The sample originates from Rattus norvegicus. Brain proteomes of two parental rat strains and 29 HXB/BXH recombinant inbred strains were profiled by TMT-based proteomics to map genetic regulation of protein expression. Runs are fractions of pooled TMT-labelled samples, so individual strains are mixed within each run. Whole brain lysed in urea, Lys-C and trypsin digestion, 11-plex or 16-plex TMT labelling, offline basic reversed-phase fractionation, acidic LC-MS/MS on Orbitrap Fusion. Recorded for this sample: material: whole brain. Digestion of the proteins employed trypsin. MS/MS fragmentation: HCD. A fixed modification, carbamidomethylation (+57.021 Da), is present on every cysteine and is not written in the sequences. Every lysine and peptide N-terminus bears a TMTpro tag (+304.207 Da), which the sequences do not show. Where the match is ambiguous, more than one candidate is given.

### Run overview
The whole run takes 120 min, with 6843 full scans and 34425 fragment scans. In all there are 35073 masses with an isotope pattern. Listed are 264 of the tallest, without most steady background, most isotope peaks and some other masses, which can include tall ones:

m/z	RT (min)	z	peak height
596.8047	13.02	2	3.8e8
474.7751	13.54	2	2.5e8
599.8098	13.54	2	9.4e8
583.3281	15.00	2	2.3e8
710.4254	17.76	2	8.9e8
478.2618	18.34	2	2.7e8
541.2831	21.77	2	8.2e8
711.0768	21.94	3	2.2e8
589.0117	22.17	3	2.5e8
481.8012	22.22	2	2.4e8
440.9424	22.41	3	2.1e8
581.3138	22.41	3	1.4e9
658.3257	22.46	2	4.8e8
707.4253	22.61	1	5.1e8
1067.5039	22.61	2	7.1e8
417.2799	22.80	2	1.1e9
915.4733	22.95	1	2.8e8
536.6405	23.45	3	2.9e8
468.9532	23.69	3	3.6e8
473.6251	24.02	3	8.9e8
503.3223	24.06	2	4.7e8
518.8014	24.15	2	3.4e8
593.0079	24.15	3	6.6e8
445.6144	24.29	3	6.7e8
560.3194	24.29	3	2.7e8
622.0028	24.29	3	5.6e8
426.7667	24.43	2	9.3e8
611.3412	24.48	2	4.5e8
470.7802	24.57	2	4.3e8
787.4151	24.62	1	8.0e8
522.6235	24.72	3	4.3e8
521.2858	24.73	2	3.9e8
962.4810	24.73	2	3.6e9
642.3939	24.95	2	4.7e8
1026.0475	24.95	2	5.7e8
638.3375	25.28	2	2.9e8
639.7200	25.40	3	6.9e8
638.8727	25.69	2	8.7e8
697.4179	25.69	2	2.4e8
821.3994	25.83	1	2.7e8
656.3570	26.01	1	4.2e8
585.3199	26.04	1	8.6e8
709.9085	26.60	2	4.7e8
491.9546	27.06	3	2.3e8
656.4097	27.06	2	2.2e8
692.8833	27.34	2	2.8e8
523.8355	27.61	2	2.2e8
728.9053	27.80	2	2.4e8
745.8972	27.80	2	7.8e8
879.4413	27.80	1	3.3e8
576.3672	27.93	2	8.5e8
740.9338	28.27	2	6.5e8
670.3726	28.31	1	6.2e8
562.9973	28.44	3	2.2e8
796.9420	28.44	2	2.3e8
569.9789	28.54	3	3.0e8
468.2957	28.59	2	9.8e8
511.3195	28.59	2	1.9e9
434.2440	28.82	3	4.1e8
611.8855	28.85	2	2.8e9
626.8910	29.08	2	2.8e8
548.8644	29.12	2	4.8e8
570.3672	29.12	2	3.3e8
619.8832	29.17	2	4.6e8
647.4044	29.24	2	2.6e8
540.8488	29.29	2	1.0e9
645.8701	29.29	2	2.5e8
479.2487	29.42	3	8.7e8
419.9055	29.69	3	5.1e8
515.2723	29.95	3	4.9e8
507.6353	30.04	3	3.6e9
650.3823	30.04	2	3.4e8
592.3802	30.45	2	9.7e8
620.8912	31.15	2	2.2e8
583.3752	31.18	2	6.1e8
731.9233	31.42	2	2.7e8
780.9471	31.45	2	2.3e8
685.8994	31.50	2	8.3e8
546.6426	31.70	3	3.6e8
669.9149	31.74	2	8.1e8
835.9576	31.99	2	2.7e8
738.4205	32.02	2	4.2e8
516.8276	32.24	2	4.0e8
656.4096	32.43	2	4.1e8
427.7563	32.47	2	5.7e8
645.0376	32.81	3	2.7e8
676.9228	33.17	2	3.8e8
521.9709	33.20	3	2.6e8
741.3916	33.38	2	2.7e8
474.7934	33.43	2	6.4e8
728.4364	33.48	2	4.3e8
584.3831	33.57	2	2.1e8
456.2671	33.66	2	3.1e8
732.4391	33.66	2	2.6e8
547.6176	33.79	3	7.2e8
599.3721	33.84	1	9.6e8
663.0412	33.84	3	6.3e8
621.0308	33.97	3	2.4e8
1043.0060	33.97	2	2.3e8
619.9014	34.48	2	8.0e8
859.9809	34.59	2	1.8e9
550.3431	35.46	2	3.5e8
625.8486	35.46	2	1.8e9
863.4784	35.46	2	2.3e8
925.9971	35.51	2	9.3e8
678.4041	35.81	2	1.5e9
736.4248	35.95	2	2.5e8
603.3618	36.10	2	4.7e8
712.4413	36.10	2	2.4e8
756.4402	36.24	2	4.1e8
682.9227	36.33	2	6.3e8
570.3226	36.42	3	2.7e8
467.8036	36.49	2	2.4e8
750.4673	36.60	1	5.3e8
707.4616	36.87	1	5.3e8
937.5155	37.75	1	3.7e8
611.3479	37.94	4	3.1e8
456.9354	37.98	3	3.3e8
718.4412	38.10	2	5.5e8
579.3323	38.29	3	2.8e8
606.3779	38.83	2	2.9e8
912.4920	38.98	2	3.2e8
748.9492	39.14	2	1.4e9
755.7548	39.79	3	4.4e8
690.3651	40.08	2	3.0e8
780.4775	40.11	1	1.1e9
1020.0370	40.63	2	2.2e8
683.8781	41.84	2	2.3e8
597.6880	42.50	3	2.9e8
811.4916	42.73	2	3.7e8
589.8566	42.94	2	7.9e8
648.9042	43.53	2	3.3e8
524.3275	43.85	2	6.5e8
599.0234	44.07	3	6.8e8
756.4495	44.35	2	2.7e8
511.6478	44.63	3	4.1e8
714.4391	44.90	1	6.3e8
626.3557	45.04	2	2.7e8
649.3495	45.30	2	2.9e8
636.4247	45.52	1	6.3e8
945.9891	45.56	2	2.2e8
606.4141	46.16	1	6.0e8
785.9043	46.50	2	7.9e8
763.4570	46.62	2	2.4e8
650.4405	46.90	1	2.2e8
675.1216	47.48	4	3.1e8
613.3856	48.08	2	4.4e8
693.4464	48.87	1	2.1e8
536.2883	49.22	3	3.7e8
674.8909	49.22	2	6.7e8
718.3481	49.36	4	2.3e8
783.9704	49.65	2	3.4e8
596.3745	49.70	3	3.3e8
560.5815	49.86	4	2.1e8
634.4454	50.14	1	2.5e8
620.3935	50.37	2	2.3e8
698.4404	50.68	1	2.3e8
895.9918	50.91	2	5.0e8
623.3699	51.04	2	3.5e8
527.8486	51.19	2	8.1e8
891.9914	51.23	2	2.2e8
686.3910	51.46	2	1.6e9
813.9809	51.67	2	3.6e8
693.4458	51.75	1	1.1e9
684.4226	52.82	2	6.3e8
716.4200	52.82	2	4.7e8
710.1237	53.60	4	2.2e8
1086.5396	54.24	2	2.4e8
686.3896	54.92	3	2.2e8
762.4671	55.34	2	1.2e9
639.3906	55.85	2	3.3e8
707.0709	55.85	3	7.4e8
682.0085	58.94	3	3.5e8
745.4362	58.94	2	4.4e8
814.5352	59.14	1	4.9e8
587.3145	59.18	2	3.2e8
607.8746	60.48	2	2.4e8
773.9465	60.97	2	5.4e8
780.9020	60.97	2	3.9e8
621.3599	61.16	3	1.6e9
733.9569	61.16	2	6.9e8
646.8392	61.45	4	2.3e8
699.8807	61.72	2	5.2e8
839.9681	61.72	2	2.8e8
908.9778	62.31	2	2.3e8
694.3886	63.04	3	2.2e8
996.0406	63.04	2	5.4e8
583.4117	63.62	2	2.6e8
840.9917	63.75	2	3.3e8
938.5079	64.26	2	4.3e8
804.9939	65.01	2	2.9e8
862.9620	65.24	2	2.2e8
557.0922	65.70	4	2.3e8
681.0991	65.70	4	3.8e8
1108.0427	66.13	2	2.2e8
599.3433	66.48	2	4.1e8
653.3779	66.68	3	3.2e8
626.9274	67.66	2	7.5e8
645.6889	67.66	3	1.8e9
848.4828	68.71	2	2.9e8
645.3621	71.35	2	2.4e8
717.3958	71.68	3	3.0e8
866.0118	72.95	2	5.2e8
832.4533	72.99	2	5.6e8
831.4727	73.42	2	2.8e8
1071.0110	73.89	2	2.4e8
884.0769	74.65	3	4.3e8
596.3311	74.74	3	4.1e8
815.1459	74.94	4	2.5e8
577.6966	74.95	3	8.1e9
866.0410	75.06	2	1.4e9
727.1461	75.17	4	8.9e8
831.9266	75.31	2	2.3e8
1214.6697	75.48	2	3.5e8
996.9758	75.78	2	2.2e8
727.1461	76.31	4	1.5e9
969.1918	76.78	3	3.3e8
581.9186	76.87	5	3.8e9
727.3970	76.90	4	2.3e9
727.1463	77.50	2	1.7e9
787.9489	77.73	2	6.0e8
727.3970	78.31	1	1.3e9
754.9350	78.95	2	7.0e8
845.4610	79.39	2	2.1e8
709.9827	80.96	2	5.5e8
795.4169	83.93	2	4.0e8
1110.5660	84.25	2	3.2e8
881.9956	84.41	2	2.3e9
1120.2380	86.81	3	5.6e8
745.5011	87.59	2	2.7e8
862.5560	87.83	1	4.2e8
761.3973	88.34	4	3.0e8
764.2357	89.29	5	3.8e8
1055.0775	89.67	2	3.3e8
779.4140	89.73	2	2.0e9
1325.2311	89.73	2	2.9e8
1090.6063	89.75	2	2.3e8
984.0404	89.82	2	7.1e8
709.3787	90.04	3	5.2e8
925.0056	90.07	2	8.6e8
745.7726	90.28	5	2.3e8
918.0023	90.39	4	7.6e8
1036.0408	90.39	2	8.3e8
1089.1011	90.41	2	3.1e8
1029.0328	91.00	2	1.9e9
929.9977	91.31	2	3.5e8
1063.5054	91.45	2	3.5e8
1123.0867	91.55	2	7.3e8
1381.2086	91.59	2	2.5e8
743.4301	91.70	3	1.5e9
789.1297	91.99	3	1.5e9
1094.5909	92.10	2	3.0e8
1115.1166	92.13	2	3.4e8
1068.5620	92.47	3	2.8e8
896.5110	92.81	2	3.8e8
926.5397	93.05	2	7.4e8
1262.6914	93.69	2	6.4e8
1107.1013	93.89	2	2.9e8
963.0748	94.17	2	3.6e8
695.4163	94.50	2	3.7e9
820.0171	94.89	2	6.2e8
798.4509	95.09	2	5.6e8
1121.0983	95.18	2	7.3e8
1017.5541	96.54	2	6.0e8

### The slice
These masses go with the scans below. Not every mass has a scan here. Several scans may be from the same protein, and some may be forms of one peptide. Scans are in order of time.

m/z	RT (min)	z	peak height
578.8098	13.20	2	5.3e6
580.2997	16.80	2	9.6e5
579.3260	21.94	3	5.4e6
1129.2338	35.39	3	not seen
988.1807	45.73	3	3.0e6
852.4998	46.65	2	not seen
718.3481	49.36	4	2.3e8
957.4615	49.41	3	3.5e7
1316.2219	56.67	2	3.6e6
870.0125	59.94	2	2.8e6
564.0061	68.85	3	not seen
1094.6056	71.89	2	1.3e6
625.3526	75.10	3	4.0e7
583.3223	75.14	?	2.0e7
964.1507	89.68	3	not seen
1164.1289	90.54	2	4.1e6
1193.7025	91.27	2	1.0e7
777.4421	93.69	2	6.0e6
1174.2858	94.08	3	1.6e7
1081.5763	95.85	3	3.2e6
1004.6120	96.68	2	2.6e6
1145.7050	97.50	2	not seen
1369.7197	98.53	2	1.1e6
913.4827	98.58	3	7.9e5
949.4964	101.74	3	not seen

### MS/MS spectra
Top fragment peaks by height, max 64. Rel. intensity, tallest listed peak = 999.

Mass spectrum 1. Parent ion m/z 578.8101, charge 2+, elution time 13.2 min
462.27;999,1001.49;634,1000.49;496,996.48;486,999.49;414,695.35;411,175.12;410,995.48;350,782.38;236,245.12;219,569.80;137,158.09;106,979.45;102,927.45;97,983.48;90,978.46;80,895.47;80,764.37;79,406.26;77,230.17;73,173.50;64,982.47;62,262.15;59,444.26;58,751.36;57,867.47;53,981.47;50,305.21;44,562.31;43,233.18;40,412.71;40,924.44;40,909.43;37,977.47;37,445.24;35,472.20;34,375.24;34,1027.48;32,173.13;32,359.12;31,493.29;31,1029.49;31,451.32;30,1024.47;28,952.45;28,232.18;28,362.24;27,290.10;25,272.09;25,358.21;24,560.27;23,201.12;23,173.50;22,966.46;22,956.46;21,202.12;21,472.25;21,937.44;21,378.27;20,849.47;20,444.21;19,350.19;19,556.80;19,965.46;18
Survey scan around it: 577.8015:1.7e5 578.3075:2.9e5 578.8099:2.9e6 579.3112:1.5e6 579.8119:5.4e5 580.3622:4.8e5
Peptide candidates:
#1 TSSDSISR: 0.99
Source protein: COMM domain containing 9 (Commd9, Q3MIE7)
Assignments: y1 175.12 | y2 262.15 | y3 375.24 | y4 462.27 | y7 751.36 | b1 406.26 | b2 493.29 | b4 695.35 | b5 782.38 | b6 895.47 | y1-NH3 158.09 | y2-NH3 245.12 | y3-NH3 358.21 | y4-H2O 444.26 | y4-NH3 445.24 | y5-NH3 560.27 | b3-H2O 562.31 | b5-H2O 764.37 | a1 378.27 | a6 867.47 | precursor-H2O++ 569.80 | internal SI-CO 173.13 | internal SI 201.12 | internal SSD-H2O 272.09 | internal SSD 290.10 | intact tag 305.21

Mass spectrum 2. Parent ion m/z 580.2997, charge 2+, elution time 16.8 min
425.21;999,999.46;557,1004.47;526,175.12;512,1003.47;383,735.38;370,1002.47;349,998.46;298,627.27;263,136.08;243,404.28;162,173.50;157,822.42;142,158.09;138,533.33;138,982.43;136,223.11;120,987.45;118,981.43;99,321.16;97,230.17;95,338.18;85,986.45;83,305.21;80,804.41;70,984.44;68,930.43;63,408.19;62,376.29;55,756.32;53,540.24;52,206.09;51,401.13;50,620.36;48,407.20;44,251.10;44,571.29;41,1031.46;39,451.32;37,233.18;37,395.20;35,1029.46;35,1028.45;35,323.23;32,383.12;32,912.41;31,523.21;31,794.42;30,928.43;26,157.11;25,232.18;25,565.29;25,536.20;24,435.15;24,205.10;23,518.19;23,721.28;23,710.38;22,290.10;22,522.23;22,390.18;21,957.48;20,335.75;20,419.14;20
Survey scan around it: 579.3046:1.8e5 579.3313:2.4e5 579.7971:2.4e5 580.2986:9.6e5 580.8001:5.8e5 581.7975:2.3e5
Peptide candidates:
#1 VESDSYR: 0.99
Source protein: Enolase-phosphatase E1 (Enoph1, Q5PPH0)
Assignments: y1 175.12 | y2 338.18 | y3 425.21 | y4 540.24 | y5 627.27 | y6 756.32 | b1 404.28 | b2 533.33 | b3 620.36 | b4 735.38 | b5 822.42 | y1-H2O 157.11 | y1-NH3 158.09 | y2-NH3 321.16 | y3-H2O 407.20 | y3-NH3 408.19 | y4-H2O 522.23 | y4-NH3 523.21 | b5-H2O 804.41 | a1 376.29 | a5 794.42 | precursor-H2O++ 571.29 | internal SY-CO 223.11 | internal SY 251.10 | internal SDS 290.10 | internal ESDS 419.14 | imm(Y) 136.08 | intact tag 305.21

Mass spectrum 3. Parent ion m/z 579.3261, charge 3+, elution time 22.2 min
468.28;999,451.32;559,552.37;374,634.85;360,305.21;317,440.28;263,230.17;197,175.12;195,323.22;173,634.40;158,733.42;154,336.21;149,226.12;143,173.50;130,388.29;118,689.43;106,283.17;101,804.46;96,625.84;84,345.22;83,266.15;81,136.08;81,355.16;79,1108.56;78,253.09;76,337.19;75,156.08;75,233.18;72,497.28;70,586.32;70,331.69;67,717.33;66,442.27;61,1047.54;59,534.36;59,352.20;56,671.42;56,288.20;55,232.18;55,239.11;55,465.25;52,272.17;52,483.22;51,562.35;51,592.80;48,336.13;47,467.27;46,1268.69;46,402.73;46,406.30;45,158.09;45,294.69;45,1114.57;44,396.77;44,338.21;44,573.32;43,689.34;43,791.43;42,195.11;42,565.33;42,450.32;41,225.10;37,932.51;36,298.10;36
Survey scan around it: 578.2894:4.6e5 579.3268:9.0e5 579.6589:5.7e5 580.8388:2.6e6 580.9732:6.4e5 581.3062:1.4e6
Peptide candidates:
#1 YPPAAQDHTK: 0.99
Source protein: Leucine zipper protein 1 (Luzp1, Q9ESV1)
Assignments: y1 451.32 | y2 552.37 | y3 689.43 | y3++ 345.22 | y4++ 402.73 | y8++ 586.32 | y9 1268.69 | y9++ 634.85 | b1 468.28 | b2 565.33 | b4 733.42 | b5 804.46 | b6 932.51 | b7 1047.54 | b8++ 592.80 | y2-H2O 534.36 | y3-H2O 671.42 | y3-H2O++ 336.21 | y9-H2O++ 625.84 | a1 440.28 | precursor-H2O+++ 573.32 | internal PP 195.11 | internal DH-CO 225.10 | internal HT 239.11 | internal DH 253.09 | internal PPA 266.15 | internal PPAA 337.19 | internal PPAAQ 465.25 | internal PAAQD 483.22 | imm(Y) 136.08 | intact tag 305.21

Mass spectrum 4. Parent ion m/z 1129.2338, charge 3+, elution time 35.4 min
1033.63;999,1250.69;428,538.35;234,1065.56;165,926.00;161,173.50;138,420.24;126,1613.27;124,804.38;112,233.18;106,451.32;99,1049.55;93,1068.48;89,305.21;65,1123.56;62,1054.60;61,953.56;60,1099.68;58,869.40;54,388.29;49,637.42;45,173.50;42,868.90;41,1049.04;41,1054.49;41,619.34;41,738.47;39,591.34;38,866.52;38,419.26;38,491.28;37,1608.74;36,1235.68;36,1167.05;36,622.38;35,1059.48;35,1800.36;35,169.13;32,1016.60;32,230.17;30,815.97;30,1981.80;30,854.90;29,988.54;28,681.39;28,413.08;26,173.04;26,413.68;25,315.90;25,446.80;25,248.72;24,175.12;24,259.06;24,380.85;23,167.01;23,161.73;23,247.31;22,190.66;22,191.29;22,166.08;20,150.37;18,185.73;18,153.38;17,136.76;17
Peptide candidates:
#1 DAQSLSEDRGEDEPSSQPVTSQTVSK: 0.99
Source protein: Torsin-1A-interacting protein 1 (Tor1aip1, Q5PQX1)
Assignments: y1 451.32 | y2 538.35 | y3 637.42 | y4 738.47 | y5 866.52 | y6 953.56 | y7 1054.60 | b1 420.24 | b2 491.28 | b3 619.34 | b12++ 804.38 | b13++ 868.90 | b17++ 1068.48 | b17-H2O++ 1059.48 | a3 591.34 | precursor-NH3+++ 1123.56 | intact tag 305.21 | b13++ 13C 869.40

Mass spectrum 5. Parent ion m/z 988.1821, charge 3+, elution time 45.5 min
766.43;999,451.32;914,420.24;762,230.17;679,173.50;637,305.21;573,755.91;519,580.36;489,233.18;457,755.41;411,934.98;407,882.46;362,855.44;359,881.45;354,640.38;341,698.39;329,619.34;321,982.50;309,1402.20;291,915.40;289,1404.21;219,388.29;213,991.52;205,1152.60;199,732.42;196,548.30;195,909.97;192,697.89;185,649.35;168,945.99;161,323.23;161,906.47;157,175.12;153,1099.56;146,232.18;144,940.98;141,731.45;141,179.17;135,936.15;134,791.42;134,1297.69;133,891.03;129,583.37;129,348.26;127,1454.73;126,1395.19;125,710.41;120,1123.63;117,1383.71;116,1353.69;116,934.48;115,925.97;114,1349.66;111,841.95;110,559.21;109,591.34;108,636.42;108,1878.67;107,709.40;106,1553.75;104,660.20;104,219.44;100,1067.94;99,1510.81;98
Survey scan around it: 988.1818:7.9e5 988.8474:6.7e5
Peptide candidates:
#1 DQALKDDDAETGLTDGEEK: 0.99
Source protein: Synaptotagmin-1 (Syt1, P21707)
Assignments: y1 451.32 | y2 580.36 | y3 709.40 | y4 766.43 | y5 881.45 | y6 982.50 | y8 1152.60 | b1 420.24 | b2 548.30 | b3 619.34 | b4 732.42 | b6++ 640.38 | b7++ 697.89 | b8++ 755.41 | b10++ 855.44 | b12++ 934.48 | b12-NH3++ 925.97 | a3 591.34 | intact tag 305.21 | b8++ 13C 755.91 | y5 13C 882.46

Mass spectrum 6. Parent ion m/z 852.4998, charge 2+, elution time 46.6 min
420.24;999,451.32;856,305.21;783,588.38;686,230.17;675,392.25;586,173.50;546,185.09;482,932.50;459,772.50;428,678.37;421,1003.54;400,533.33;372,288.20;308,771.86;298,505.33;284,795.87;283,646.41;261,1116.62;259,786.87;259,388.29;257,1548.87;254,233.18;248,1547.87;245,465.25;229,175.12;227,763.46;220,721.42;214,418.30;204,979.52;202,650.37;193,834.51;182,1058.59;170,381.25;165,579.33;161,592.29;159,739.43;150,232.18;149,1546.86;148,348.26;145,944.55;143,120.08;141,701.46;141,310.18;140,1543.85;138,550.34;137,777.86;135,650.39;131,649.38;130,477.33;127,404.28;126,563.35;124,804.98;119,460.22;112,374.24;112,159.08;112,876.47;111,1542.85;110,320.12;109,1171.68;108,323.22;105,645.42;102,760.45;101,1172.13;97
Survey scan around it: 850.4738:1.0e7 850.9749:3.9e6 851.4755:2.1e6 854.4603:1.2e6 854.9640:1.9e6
Peptide candidates:
#1 DIINGDAIHK: 0.99
Source protein: Protein SCAI (Scai, A0A8I6GB80)
Assignments: y1 451.32 | y2 588.38 | y3 701.46 | y4 772.50 | y6 944.55 | y7 1058.59 | y8 1171.68 | b1 420.24 | b2 533.33 | b3 646.41 | b4 760.45 | b6 932.50 | b7 1003.54 | b8 1116.62 | a1 392.25 | a2 505.33 | intact tag 305.21

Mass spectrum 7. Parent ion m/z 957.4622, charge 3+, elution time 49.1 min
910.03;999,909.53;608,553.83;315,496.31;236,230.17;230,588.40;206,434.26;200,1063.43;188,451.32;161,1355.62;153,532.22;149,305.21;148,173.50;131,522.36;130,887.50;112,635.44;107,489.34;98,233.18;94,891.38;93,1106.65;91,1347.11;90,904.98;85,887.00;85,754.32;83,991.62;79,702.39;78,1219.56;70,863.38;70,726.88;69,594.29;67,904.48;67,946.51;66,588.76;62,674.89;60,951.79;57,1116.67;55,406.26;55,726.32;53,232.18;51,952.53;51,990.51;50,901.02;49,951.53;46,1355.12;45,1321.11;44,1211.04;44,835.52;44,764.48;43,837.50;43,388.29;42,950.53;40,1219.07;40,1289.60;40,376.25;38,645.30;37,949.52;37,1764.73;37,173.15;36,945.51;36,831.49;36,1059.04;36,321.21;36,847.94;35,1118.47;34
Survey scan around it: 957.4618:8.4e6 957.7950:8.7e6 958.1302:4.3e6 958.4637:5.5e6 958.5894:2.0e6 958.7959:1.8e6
Peptide candidates:
#1 ECCHGDLLECADDRAELAK: 0.99
Source protein: Albumin (Alb, P02770)
Assignments: y1 451.32 | y2 522.36 | y3 635.44 | y4 764.48 | y5 835.52 | y6 991.62 | y6++ 496.31 | y7 1106.65 | y7++ 553.83 | y10++ 726.88 | y12++ 847.94 | y13++ 904.48 | y15++ 990.51 | y16++ 1059.04 | y18++ 1219.07 | b1 434.26 | b2 594.29 | b3 754.32 | b4 891.38 | b6 1063.43 | b6++ 532.22 | b7++ 588.76 | b8 1289.60 | b8++ 645.30 | b12 1764.73 | b16++ 1118.47 | a1 406.26 | a3 726.32 | a4 863.38 | precursor-NH3+++ 951.79 | intact tag 305.21 | y13++ 13C 904.98 | y18++ 13C 1219.56

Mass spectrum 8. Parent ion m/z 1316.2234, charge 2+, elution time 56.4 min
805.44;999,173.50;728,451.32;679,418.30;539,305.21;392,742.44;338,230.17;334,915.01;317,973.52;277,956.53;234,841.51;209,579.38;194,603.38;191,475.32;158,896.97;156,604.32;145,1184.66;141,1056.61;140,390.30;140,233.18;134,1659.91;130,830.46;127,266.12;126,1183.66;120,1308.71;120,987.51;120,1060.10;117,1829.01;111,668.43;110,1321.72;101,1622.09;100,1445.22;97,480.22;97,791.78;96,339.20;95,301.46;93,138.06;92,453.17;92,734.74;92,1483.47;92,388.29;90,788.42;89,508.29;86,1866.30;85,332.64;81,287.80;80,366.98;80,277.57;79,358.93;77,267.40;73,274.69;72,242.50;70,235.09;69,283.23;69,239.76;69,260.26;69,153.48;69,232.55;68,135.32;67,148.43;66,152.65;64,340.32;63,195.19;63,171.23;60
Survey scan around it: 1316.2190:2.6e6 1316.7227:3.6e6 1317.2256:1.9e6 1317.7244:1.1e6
Peptide candidates:
#1 LGQSDPAPLQHQVDVYQK: 0.99
Source protein: Transketolase (Tkt, P50137)
Assignments: y1 451.32 | y2 579.38 | y3 742.44 | y4 841.51 | y5 956.53 | b1 418.30 | b2 475.32 | b3 603.38 | b5 805.44 | b7 973.52 | b9 1183.66 | a1 390.30 | internal QH 266.12 | internal PLQ 339.20 | internal HQVD 480.22 | internal PLQHQ 604.32 | intact tag 305.21 | b9 13C 1184.66

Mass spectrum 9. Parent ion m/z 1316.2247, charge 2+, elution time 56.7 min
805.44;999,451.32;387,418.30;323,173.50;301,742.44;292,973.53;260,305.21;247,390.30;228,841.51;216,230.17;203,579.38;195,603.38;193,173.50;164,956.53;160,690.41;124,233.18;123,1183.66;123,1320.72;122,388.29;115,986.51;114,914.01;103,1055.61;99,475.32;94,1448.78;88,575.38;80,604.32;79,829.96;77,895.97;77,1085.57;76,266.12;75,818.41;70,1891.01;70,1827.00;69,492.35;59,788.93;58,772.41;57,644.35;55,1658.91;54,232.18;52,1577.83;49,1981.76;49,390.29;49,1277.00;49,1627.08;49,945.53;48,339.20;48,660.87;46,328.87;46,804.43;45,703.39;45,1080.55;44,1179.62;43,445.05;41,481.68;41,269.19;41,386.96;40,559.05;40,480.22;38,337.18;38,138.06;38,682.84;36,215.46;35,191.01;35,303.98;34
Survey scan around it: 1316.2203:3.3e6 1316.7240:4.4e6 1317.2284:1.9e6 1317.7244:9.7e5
The same precursor as scan 8 and at about the same time. Recurring here: that scan's b5, b7, b9, y1, y2, y3, y4 and y5.
Peptide candidates:
#1 LGQSDPAPLQHQVDVYQK: 0.99
Source protein: Transketolase (Tkt, P50137)
Assignments: y1 451.32 | y2 579.38 | y3 742.44 | y4 841.51 | y5 956.53 | y6 1055.61 | y8 1320.72 | y11 1658.91 | y11++ 829.96 | y13 1827.00 | y13++ 914.01 | b1 418.30 | b2 475.32 | b3 603.38 | b4 690.41 | b5 805.44 | b7 973.53 | b9 1183.66 | b11 1448.78 | b12++ 788.93 | b14++ 895.97 | a1 390.30 | a3 575.38 | a7 945.53 | internal QH 266.12 | internal PLQ 339.20 | internal HQVD 480.22 | internal PLQHQ 604.32 | internal PAPLQH 644.35 | internal PLQHQV 703.39 | intact tag 305.21

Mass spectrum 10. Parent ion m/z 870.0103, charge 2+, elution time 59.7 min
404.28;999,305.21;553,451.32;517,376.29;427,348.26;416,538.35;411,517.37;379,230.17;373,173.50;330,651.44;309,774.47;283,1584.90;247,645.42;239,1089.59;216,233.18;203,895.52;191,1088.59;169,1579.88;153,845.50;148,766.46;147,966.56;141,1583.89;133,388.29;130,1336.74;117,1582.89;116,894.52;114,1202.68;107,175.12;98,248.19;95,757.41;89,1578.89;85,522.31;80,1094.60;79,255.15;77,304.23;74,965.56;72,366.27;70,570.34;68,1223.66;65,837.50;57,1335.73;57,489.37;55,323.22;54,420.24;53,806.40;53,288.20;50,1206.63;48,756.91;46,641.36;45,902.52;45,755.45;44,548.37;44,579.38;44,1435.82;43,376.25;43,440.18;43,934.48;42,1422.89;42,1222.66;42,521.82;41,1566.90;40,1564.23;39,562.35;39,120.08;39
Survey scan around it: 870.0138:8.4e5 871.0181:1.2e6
Peptide candidates:
#1 VLQEAGADISK: 0.99
Source protein: N-acetyltaurine hydrolase (Pter, Q63530)
Assignments: y1 451.32 | y2 538.35 | y3 651.44 | y4 766.46 | y5 837.50 | y6 894.52 | y7 965.56 | y8 1094.60 | y9 1222.66 | y10 1335.73 | b1 404.28 | b2 517.37 | b3 645.42 | b4 774.47 | b5 845.50 | b6 902.52 | b8 1088.59 | a1 376.29 | a2 489.37 | intact tag 305.21 | b8 13C 1089.59

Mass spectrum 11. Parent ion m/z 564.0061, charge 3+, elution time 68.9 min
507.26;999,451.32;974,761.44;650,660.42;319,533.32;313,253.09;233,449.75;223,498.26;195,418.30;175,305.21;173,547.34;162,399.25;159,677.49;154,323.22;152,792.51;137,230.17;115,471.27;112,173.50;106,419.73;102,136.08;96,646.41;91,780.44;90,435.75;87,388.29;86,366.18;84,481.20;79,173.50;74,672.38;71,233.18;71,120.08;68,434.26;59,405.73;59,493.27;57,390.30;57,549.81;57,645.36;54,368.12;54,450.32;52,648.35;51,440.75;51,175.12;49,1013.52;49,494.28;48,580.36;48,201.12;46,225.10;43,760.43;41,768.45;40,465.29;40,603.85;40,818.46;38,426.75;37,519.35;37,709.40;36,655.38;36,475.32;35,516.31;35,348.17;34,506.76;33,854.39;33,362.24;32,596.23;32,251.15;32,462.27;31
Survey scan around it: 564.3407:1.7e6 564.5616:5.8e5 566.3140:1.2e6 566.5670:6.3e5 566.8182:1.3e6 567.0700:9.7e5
Peptide candidates:
#1 IDLDHDLIK: 0.99
Source protein: E3 ubiquitin/ISG15 ligase TRIM25 (Trim25, Q6P7B3)
Assignments: y1 451.32 | y3 677.49 | y4 792.51 | y5++ 465.29 | b1 418.30 | b2 533.32 | b3 646.41 | b4 761.44 | b5++ 449.75 | b6 1013.52 | b6++ 507.26 | b5-H2O++ 440.75 | b6-H2O++ 498.26 | a1 390.30 | internal DH-CO 225.10 | internal DH 253.09 | internal LDH 366.18 | internal DHD 368.12 | internal DLDH 481.20 | intact tag 305.21

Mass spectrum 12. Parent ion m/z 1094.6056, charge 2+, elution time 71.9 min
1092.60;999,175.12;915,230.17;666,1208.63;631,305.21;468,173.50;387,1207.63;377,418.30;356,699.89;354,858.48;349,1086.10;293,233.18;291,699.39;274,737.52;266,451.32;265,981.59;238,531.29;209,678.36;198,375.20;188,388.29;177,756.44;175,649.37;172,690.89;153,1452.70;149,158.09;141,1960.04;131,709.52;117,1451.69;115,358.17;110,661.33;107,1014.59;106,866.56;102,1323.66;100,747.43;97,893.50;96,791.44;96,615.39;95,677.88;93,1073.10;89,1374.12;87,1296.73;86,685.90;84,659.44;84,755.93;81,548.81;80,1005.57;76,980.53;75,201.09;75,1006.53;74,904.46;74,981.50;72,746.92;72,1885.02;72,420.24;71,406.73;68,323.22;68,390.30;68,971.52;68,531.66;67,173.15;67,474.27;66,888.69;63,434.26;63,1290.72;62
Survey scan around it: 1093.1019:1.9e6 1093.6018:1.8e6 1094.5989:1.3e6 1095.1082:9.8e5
Peptide candidates:
#1 KEDDSLTIFGVAER: 0.99
Source protein: Neurofascin (Nfasc, P97685)
Assignments: y1 175.12 | y3 375.20 | y4 474.27 | y5 531.29 | y6 678.36 | y7 791.44 | y9 1005.57 | y10 1092.60 | y11 1207.63 | y13 1451.69 | b1 737.52 | b2 866.56 | b3 981.59 | b6 1296.73 | b7++ 699.39 | b8++ 755.93 | y1-NH3 158.09 | y3-NH3 358.17 | y6-NH3 661.33 | b8-H2O++ 746.92 | a1 709.52 | precursor-NH3++ 1086.10 | internal AE 201.09 | intact tag 305.21 | b7++ 13C 699.89 | b8-H2O++ 13C 747.43 | y13 13C 1452.70

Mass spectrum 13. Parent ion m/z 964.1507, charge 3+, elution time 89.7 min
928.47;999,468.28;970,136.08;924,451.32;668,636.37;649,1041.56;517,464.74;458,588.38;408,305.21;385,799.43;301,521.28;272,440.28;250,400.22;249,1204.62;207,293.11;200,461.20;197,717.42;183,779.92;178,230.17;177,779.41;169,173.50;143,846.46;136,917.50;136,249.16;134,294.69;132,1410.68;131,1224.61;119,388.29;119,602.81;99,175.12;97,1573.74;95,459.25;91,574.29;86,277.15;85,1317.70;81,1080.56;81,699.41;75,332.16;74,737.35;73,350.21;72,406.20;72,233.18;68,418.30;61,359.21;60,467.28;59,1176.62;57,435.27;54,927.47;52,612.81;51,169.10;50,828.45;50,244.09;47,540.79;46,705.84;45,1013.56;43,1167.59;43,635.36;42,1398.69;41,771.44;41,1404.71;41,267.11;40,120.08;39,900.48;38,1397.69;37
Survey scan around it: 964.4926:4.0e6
Peptide candidates:
#1 YPAYELYLYGEGSYAEEHK: 0.99
Source protein: GPI inositol-deacylase (Pgap1, Q765A7)
Assignments: y1 451.32 | y2 588.38 | y2++ 294.69 | y3 717.42 | y3++ 359.21 | y4 846.46 | y5 917.50 | y5++ 459.25 | y6 1080.56 | y6++ 540.79 | y7 1167.59 | y8 1224.61 | y8++ 612.81 | y10 1410.68 | y10++ 705.84 | y11 1573.74 | b1 468.28 | b3 636.37 | b4 799.43 | b5 928.47 | b6 1041.56 | b7 1204.62 | b8 1317.70 | y3-H2O 699.41 | y3-H2O++ 350.21 | y4-H2O 828.45 | y5-NH3 900.48 | a1 440.28 | a4 771.44 | a6 1013.56 | a7 1176.62 | internal PA 169.10 | internal GEG 244.09 | internal LY-CO 249.16 | internal EH 267.11 | internal LY 277.15 | internal YE 293.11 | internal PAY 332.16 | internal YEL 406.20 | internal PAYE 461.20 | internal PAYEL 574.29 | internal PAYELY 737.35 | imm(Y) 136.08 | intact tag 305.21

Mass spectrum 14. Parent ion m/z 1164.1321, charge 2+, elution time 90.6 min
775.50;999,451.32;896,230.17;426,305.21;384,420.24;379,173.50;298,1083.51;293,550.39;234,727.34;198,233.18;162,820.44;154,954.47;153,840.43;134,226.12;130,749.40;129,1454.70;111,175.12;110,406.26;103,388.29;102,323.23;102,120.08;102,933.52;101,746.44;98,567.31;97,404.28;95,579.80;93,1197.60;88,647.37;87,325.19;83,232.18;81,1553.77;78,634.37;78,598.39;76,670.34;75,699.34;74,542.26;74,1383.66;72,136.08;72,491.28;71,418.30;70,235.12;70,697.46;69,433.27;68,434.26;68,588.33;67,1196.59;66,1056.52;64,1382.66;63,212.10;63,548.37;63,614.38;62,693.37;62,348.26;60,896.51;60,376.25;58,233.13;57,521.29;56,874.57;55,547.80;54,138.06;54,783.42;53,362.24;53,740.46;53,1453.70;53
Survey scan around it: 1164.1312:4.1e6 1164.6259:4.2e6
Peptide candidates:
#1 DFCLNEIGEAVPQVK: 0.99
Source protein: G protein-coupled receptor kinase 3 (Grk3, P26819)
Assignments: y1 451.32 | y2 550.39 | y4 775.50 | y5 874.57 | b1 420.24 | b2 567.31 | b3 727.34 | b4 840.43 | b5 954.47 | b6 1083.51 | b7 1196.59 | b9 1382.66 | b10 1453.70 | a3 699.34 | internal PQ 226.12 | internal VPQ 325.19 | imm(F) 120.08 | intact tag 305.21 | b7 13C 1197.60 | b9 13C 1383.66

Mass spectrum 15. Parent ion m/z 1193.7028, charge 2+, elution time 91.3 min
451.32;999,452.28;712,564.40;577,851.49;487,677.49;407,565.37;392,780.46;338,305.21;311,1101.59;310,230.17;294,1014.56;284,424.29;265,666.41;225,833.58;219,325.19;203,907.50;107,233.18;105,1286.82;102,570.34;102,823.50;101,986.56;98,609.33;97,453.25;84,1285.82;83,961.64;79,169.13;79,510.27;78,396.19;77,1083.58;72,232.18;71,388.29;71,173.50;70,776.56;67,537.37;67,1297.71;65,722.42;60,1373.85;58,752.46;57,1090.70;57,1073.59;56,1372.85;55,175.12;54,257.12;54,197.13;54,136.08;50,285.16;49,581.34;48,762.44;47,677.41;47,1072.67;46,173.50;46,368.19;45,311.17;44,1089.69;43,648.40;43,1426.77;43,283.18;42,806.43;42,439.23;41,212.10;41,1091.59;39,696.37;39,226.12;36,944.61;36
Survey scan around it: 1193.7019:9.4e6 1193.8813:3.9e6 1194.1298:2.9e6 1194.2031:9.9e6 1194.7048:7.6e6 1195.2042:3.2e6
Peptide candidates:
#1 FLTNAYSPVQQGVIIK: 0.99
Source protein: PiggyBac transposable element derived 5 (Pgbd5, D3ZSZ4)
Assignments: y1 451.32 | y2 564.40 | y3 677.49 | y4 776.56 | y5 833.58 | y6 961.64 | y7 1089.69 | y9 1285.82 | y10 1372.85 | b1 452.28 | b2 565.37 | b3 666.41 | b4 780.46 | b5 851.49 | b6 1014.56 | b7 1101.59 | b9 1297.71 | y6-NH3 944.61 | y7-NH3 1072.67 | b3-H2O 648.40 | b4-H2O 762.44 | b7-H2O 1083.58 | a1 424.29 | a2 537.37 | a4 752.46 | a5 823.50 | a6 986.56 | a7 1073.59 | internal PV-CO 169.13 | internal PV 197.13 | internal QQ 257.12 | internal QGV 285.16 | internal PVQ 325.19 | internal PVQQ 453.25 | internal PVQQG 510.27 | internal PVQQGV 609.33 | imm(Y) 136.08 | intact tag 305.21 | y7 13C 1090.70 | y9 13C 1286.82 | y10 13C 1373.85

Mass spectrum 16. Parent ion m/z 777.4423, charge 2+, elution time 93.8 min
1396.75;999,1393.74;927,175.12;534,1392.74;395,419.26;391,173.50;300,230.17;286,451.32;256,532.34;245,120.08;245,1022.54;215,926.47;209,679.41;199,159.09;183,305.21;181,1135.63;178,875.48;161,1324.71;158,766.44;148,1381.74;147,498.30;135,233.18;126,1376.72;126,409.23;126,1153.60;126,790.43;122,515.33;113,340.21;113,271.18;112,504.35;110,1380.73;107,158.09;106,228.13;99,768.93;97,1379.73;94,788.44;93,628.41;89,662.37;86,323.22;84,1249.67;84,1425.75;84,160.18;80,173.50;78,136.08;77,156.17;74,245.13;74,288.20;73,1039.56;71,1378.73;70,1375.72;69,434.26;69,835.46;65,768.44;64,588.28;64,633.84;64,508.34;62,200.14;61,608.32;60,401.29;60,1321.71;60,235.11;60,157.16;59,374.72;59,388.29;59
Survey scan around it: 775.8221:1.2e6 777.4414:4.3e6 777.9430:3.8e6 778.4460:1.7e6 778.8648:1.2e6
Peptide candidates:
#1 NLFSCINLLR: 0.99
Source protein: Striatin-interacting protein 1 (Strip1, G3V8E2)
Assignments: y1 175.12 | y2 288.20 | y3 401.29 | y4 515.33 | y5 628.41 | y6 788.44 | y7 875.48 | y8 1022.54 | y9 1135.63 | b1 419.26 | b2 532.34 | b3 679.41 | b4 766.44 | b5 926.47 | b6 1039.56 | b7 1153.60 | y1-NH3 158.09 | y2-NH3 271.18 | y4-NH3 498.30 | a2 504.35 | precursor-H2O++ 768.44 | precursor-NH3++ 768.93 | imm(F) 120.08 | intact tag 305.21

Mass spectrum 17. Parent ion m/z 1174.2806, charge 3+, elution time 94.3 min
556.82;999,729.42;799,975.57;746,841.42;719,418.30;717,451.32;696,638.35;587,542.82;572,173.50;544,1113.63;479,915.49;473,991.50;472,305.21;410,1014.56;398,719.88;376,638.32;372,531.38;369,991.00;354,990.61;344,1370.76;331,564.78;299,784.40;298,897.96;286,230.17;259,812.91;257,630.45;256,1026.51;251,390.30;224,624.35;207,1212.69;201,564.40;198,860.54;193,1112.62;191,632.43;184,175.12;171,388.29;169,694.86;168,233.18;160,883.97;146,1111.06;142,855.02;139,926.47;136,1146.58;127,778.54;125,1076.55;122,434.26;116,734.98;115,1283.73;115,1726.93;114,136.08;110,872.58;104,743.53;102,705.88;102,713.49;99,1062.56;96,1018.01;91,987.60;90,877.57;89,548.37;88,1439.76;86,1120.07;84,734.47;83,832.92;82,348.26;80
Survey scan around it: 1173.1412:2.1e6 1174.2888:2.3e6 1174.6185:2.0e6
Peptide candidates:
#1 ILTVEDHYYEGGIGEAVSAVVVGEPGVTVTR: 0.90
Source protein: Transketolase (Tkt, P50137)
Assignments: y1 175.12 | y7 729.42 | y9 915.49 | y10 1014.56 | y11 1113.63 | y12 1212.69 | y13 1283.73 | y14 1370.76 | y18 1726.93 | b1 418.30 | b2 531.38 | b3 632.43 | b5 860.54 | b6 975.57 | b7 1112.62 | b7++ 556.82 | b8++ 638.35 | b9++ 719.88 | b10++ 784.40 | b11++ 812.91 | b12++ 841.42 | b13++ 897.96 | b14++ 926.47 | b15++ 991.00 | b16++ 1026.51 | b4-H2O 713.49 | a1 390.30 | imm(Y) 136.08 | intact tag 305.21 | b15++ 13C 991.50

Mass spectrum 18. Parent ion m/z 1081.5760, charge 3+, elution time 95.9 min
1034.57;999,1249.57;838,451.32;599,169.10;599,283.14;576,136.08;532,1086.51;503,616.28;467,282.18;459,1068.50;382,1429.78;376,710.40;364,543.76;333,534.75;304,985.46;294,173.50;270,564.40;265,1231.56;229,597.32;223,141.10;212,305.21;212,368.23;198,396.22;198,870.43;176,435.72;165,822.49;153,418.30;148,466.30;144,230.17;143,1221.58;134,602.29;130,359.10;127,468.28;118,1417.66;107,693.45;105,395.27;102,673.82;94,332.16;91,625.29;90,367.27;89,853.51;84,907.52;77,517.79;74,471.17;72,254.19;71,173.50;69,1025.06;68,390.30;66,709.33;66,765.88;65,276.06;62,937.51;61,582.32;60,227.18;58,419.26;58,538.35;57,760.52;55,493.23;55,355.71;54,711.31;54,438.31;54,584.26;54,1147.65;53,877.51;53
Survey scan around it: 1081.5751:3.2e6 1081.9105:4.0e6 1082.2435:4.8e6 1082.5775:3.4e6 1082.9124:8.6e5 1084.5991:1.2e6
Peptide candidates:
#1 YELCDTYPALLAVPANIPDEELK: 0.99
Source protein: Phosphatidylinositol-3,5-bisphosphate 3-phosphatase MTMR2 (Mtmr2, A6JN73)
Assignments: y1 451.32 | y2 564.40 | y3 693.45 | y4 822.49 | y5 937.51 | y6 1034.57 | y6++ 517.79 | y7 1147.65 | y10 1429.78 | b1 468.28 | b2 597.32 | b3 710.40 | b4 870.43 | b5 985.46 | b6 1086.51 | b7 1249.57 | b9 1417.66 | b6-H2O 1068.50 | b7-H2O 1231.56 | a7 1221.58 | internal PA-CO 141.10 | internal PA 169.10 | internal LL 227.18 | internal CD 276.06 | internal PAL 282.18 | internal PAN 283.14 | internal YPA 332.16 | internal PALL 395.27 | internal PANI 396.22 | internal PALLA 466.30 | internal PDEE 471.17 | internal PDEEL 584.26 | imm(Y) 136.08 | intact tag 305.21

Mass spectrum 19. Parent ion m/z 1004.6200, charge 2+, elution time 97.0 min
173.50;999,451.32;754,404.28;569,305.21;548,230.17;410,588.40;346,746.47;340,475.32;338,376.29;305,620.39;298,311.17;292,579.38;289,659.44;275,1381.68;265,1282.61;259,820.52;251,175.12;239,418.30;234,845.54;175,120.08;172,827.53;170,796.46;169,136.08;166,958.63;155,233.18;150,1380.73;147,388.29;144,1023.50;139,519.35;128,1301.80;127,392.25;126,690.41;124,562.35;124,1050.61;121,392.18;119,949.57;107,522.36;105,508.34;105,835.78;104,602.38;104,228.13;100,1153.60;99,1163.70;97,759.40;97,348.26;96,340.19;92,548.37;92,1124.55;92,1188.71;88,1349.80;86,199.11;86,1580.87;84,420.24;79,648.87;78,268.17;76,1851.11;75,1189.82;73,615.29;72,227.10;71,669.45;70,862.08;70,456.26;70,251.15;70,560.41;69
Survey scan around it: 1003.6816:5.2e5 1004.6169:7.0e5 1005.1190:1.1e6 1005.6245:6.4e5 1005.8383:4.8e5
Peptide candidates:
#1 VALASVLTELQQK: 0.99
Source protein: AP-4 complex subunit epsilon (Ap4e1, A0ABK0M9P9)
Assignments: y1 451.32 | y2 579.38 | y4 820.52 | y5 949.57 | y6 1050.61 | y7 1163.70 | y9 1349.80 | b1 404.28 | b2 475.32 | b3 588.40 | b4 659.44 | b5 746.47 | b6 845.54 | b7 958.63 | b9 1188.71 | b10 1301.80 | y2-NH3 562.35 | y3-NH3 690.41 | b6-H2O 827.53 | a1 376.29 | a3 560.41 | intact tag 305.21

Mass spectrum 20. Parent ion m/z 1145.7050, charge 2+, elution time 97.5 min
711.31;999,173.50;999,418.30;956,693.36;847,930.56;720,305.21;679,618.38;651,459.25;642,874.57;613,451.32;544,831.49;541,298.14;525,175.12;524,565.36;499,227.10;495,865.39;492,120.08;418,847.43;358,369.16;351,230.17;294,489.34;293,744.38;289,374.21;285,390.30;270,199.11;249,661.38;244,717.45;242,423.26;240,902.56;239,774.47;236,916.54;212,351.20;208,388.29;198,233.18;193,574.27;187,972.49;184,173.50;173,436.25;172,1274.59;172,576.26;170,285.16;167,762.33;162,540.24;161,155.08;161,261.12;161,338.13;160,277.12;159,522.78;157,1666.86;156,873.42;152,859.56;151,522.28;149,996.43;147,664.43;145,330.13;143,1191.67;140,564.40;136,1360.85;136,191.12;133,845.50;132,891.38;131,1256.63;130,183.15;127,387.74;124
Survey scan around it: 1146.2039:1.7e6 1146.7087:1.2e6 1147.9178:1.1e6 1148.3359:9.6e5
Peptide candidates:
#1 IAEVGGVPYLLPLVNK: 0.99
Source protein: Ester hydrolase C11orf54 homolog (Q5U2Q3)
Assignments: y1 451.32 | y2 565.36 | y3 664.43 | y5 874.57 | y9 1360.85 | b1 418.30 | b2 489.34 | b3 618.38 | b4 717.45 | b5 774.47 | b6 831.49 | b7 930.56 | a1 390.30 | a7 902.56 | internal PYL 374.21 | intact tag 305.21

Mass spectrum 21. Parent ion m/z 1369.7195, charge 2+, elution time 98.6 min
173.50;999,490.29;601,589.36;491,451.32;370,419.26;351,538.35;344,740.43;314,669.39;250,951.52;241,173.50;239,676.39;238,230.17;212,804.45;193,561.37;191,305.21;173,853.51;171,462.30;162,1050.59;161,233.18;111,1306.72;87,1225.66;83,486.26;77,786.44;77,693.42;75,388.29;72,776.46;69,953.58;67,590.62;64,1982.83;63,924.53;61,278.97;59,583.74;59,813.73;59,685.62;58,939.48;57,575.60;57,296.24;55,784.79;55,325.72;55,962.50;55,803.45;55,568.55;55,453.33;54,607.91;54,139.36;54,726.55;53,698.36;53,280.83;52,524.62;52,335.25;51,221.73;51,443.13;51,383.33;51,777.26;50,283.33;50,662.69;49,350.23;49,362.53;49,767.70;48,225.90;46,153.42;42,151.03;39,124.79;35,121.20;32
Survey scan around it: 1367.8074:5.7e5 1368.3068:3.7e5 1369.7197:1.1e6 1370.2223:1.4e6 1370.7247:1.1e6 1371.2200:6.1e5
Peptide candidates:
#1 NAVSQFVSSMSASADVLAMSK: 0.99
Source protein: Cytochrome b-c1 complex subunit Rieske, mitochondrial (Uqcrfs1, P20788)
Assignments: y1 451.32 | y2 538.35 | y3 669.39 | y4 740.43 | y5 853.51 | b1 419.26 | b2 490.29 | b3 589.36 | b4 676.39 | b5 804.45 | b6 951.52 | b7 1050.59 | b5-H2O 786.44 | a2 462.30 | a3 561.37 | a5 776.46 | intact tag 305.21

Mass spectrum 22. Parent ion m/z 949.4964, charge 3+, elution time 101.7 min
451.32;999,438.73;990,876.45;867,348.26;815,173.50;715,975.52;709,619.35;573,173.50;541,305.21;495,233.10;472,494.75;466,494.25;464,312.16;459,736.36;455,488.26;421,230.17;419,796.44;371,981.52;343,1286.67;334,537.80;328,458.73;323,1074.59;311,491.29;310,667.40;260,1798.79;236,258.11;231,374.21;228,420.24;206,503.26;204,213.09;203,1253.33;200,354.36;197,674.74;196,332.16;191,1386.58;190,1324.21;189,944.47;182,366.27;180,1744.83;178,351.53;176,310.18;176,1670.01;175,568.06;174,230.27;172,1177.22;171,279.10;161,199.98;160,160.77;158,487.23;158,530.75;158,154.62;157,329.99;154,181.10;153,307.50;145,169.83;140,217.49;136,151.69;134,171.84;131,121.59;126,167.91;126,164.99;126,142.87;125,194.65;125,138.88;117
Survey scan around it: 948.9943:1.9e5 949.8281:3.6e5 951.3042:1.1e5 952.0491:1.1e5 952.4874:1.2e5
Peptide candidates:
#1 WQQEVVETIYDAVNAETDK: 0.99
Source protein: G protein-coupled receptor kinase 3 (Grk3, P26819)
Assignments: y1 451.32 | y3 667.40 | y4 796.44 | y6 981.52 | b1 491.29 | b2 619.35 | b4 876.45 | b5 975.52 | b6 1074.59 | b8-H2O 1286.67 | intact tag 305.21

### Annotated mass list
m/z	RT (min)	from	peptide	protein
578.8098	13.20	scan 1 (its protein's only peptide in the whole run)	TSSDSISR	Commd9 (rests on one peptide)
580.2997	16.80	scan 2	VESDSYR	Enoph1
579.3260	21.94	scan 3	YPPAAQDHTK	Luzp1
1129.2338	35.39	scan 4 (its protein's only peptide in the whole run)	DAQSLSEDRGEDEPSSQPVTSQTVSK	Tor1aip1 (rests on one peptide)
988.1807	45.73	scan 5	DQALKDDDAETGLTDGEEK	Syt1
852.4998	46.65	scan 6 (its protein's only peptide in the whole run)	DIINGDAIHK	Scai (rests on one peptide)
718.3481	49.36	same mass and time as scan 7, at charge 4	ECCHGDLLECADDRAELAK	Alb
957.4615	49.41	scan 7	ECCHGDLLECADDRAELAK	Alb
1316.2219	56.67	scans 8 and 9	LGQSDPAPLQHQVDVYQK	Tkt
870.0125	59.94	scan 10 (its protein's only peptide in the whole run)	VLQEAGADISK	Pter (rests on one peptide)
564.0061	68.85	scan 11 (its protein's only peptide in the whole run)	IDLDHDLIK	Trim25 (rests on one peptide)
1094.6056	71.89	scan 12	KEDDSLTIFGVAER	Nfasc
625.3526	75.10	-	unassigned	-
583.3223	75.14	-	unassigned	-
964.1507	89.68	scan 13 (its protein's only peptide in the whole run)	YPAYELYLYGEGSYAEEHK	Pgap1 (rests on one peptide)
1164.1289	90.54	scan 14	DFCLNEIGEAVPQVK	Grk3
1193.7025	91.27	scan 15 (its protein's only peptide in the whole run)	FLTNAYSPVQQGVIIK	Pgbd5 (rests on one peptide)
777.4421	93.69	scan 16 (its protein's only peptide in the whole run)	NLFSCINLLR	Strip1 (rests on one peptide)
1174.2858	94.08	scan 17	ILTVEDHYYEGGIGEAVSAVVVGEPGVTVTR	Tkt
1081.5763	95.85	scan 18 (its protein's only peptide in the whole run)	YELCDTYPALLAVPANIPDEELK	Mtmr2 (rests on one peptide)
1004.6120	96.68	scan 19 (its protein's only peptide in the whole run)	VALASVLTELQQK	Ap4e1 (rests on one peptide)
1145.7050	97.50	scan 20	IAEVGGVPYLLPLVNK	Ester hydrolase C11orf54 homolog (Q5U2Q3)
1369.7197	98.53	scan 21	NAVSQFVSSMSASADVLAMSK	Uqcrfs1
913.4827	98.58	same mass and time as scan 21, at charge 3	NAVSQFVSSMSASADVLAMSK	Uqcrfs1
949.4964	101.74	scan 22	WQQEVVETIYDAVNAETDK	Grk3

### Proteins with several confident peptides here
- Scans 8, 9 and 17: 2 peptides of Transketolase (Tkt, P50137). These scans cover residues 187-204 and 556-586 of its 623 residues.
- Scans 14 and 22: 2 peptides of G protein-coupled receptor kinase 3 (Grk3, P26819). These scans cover residues 70-84 and 517-535 of its 688 residues.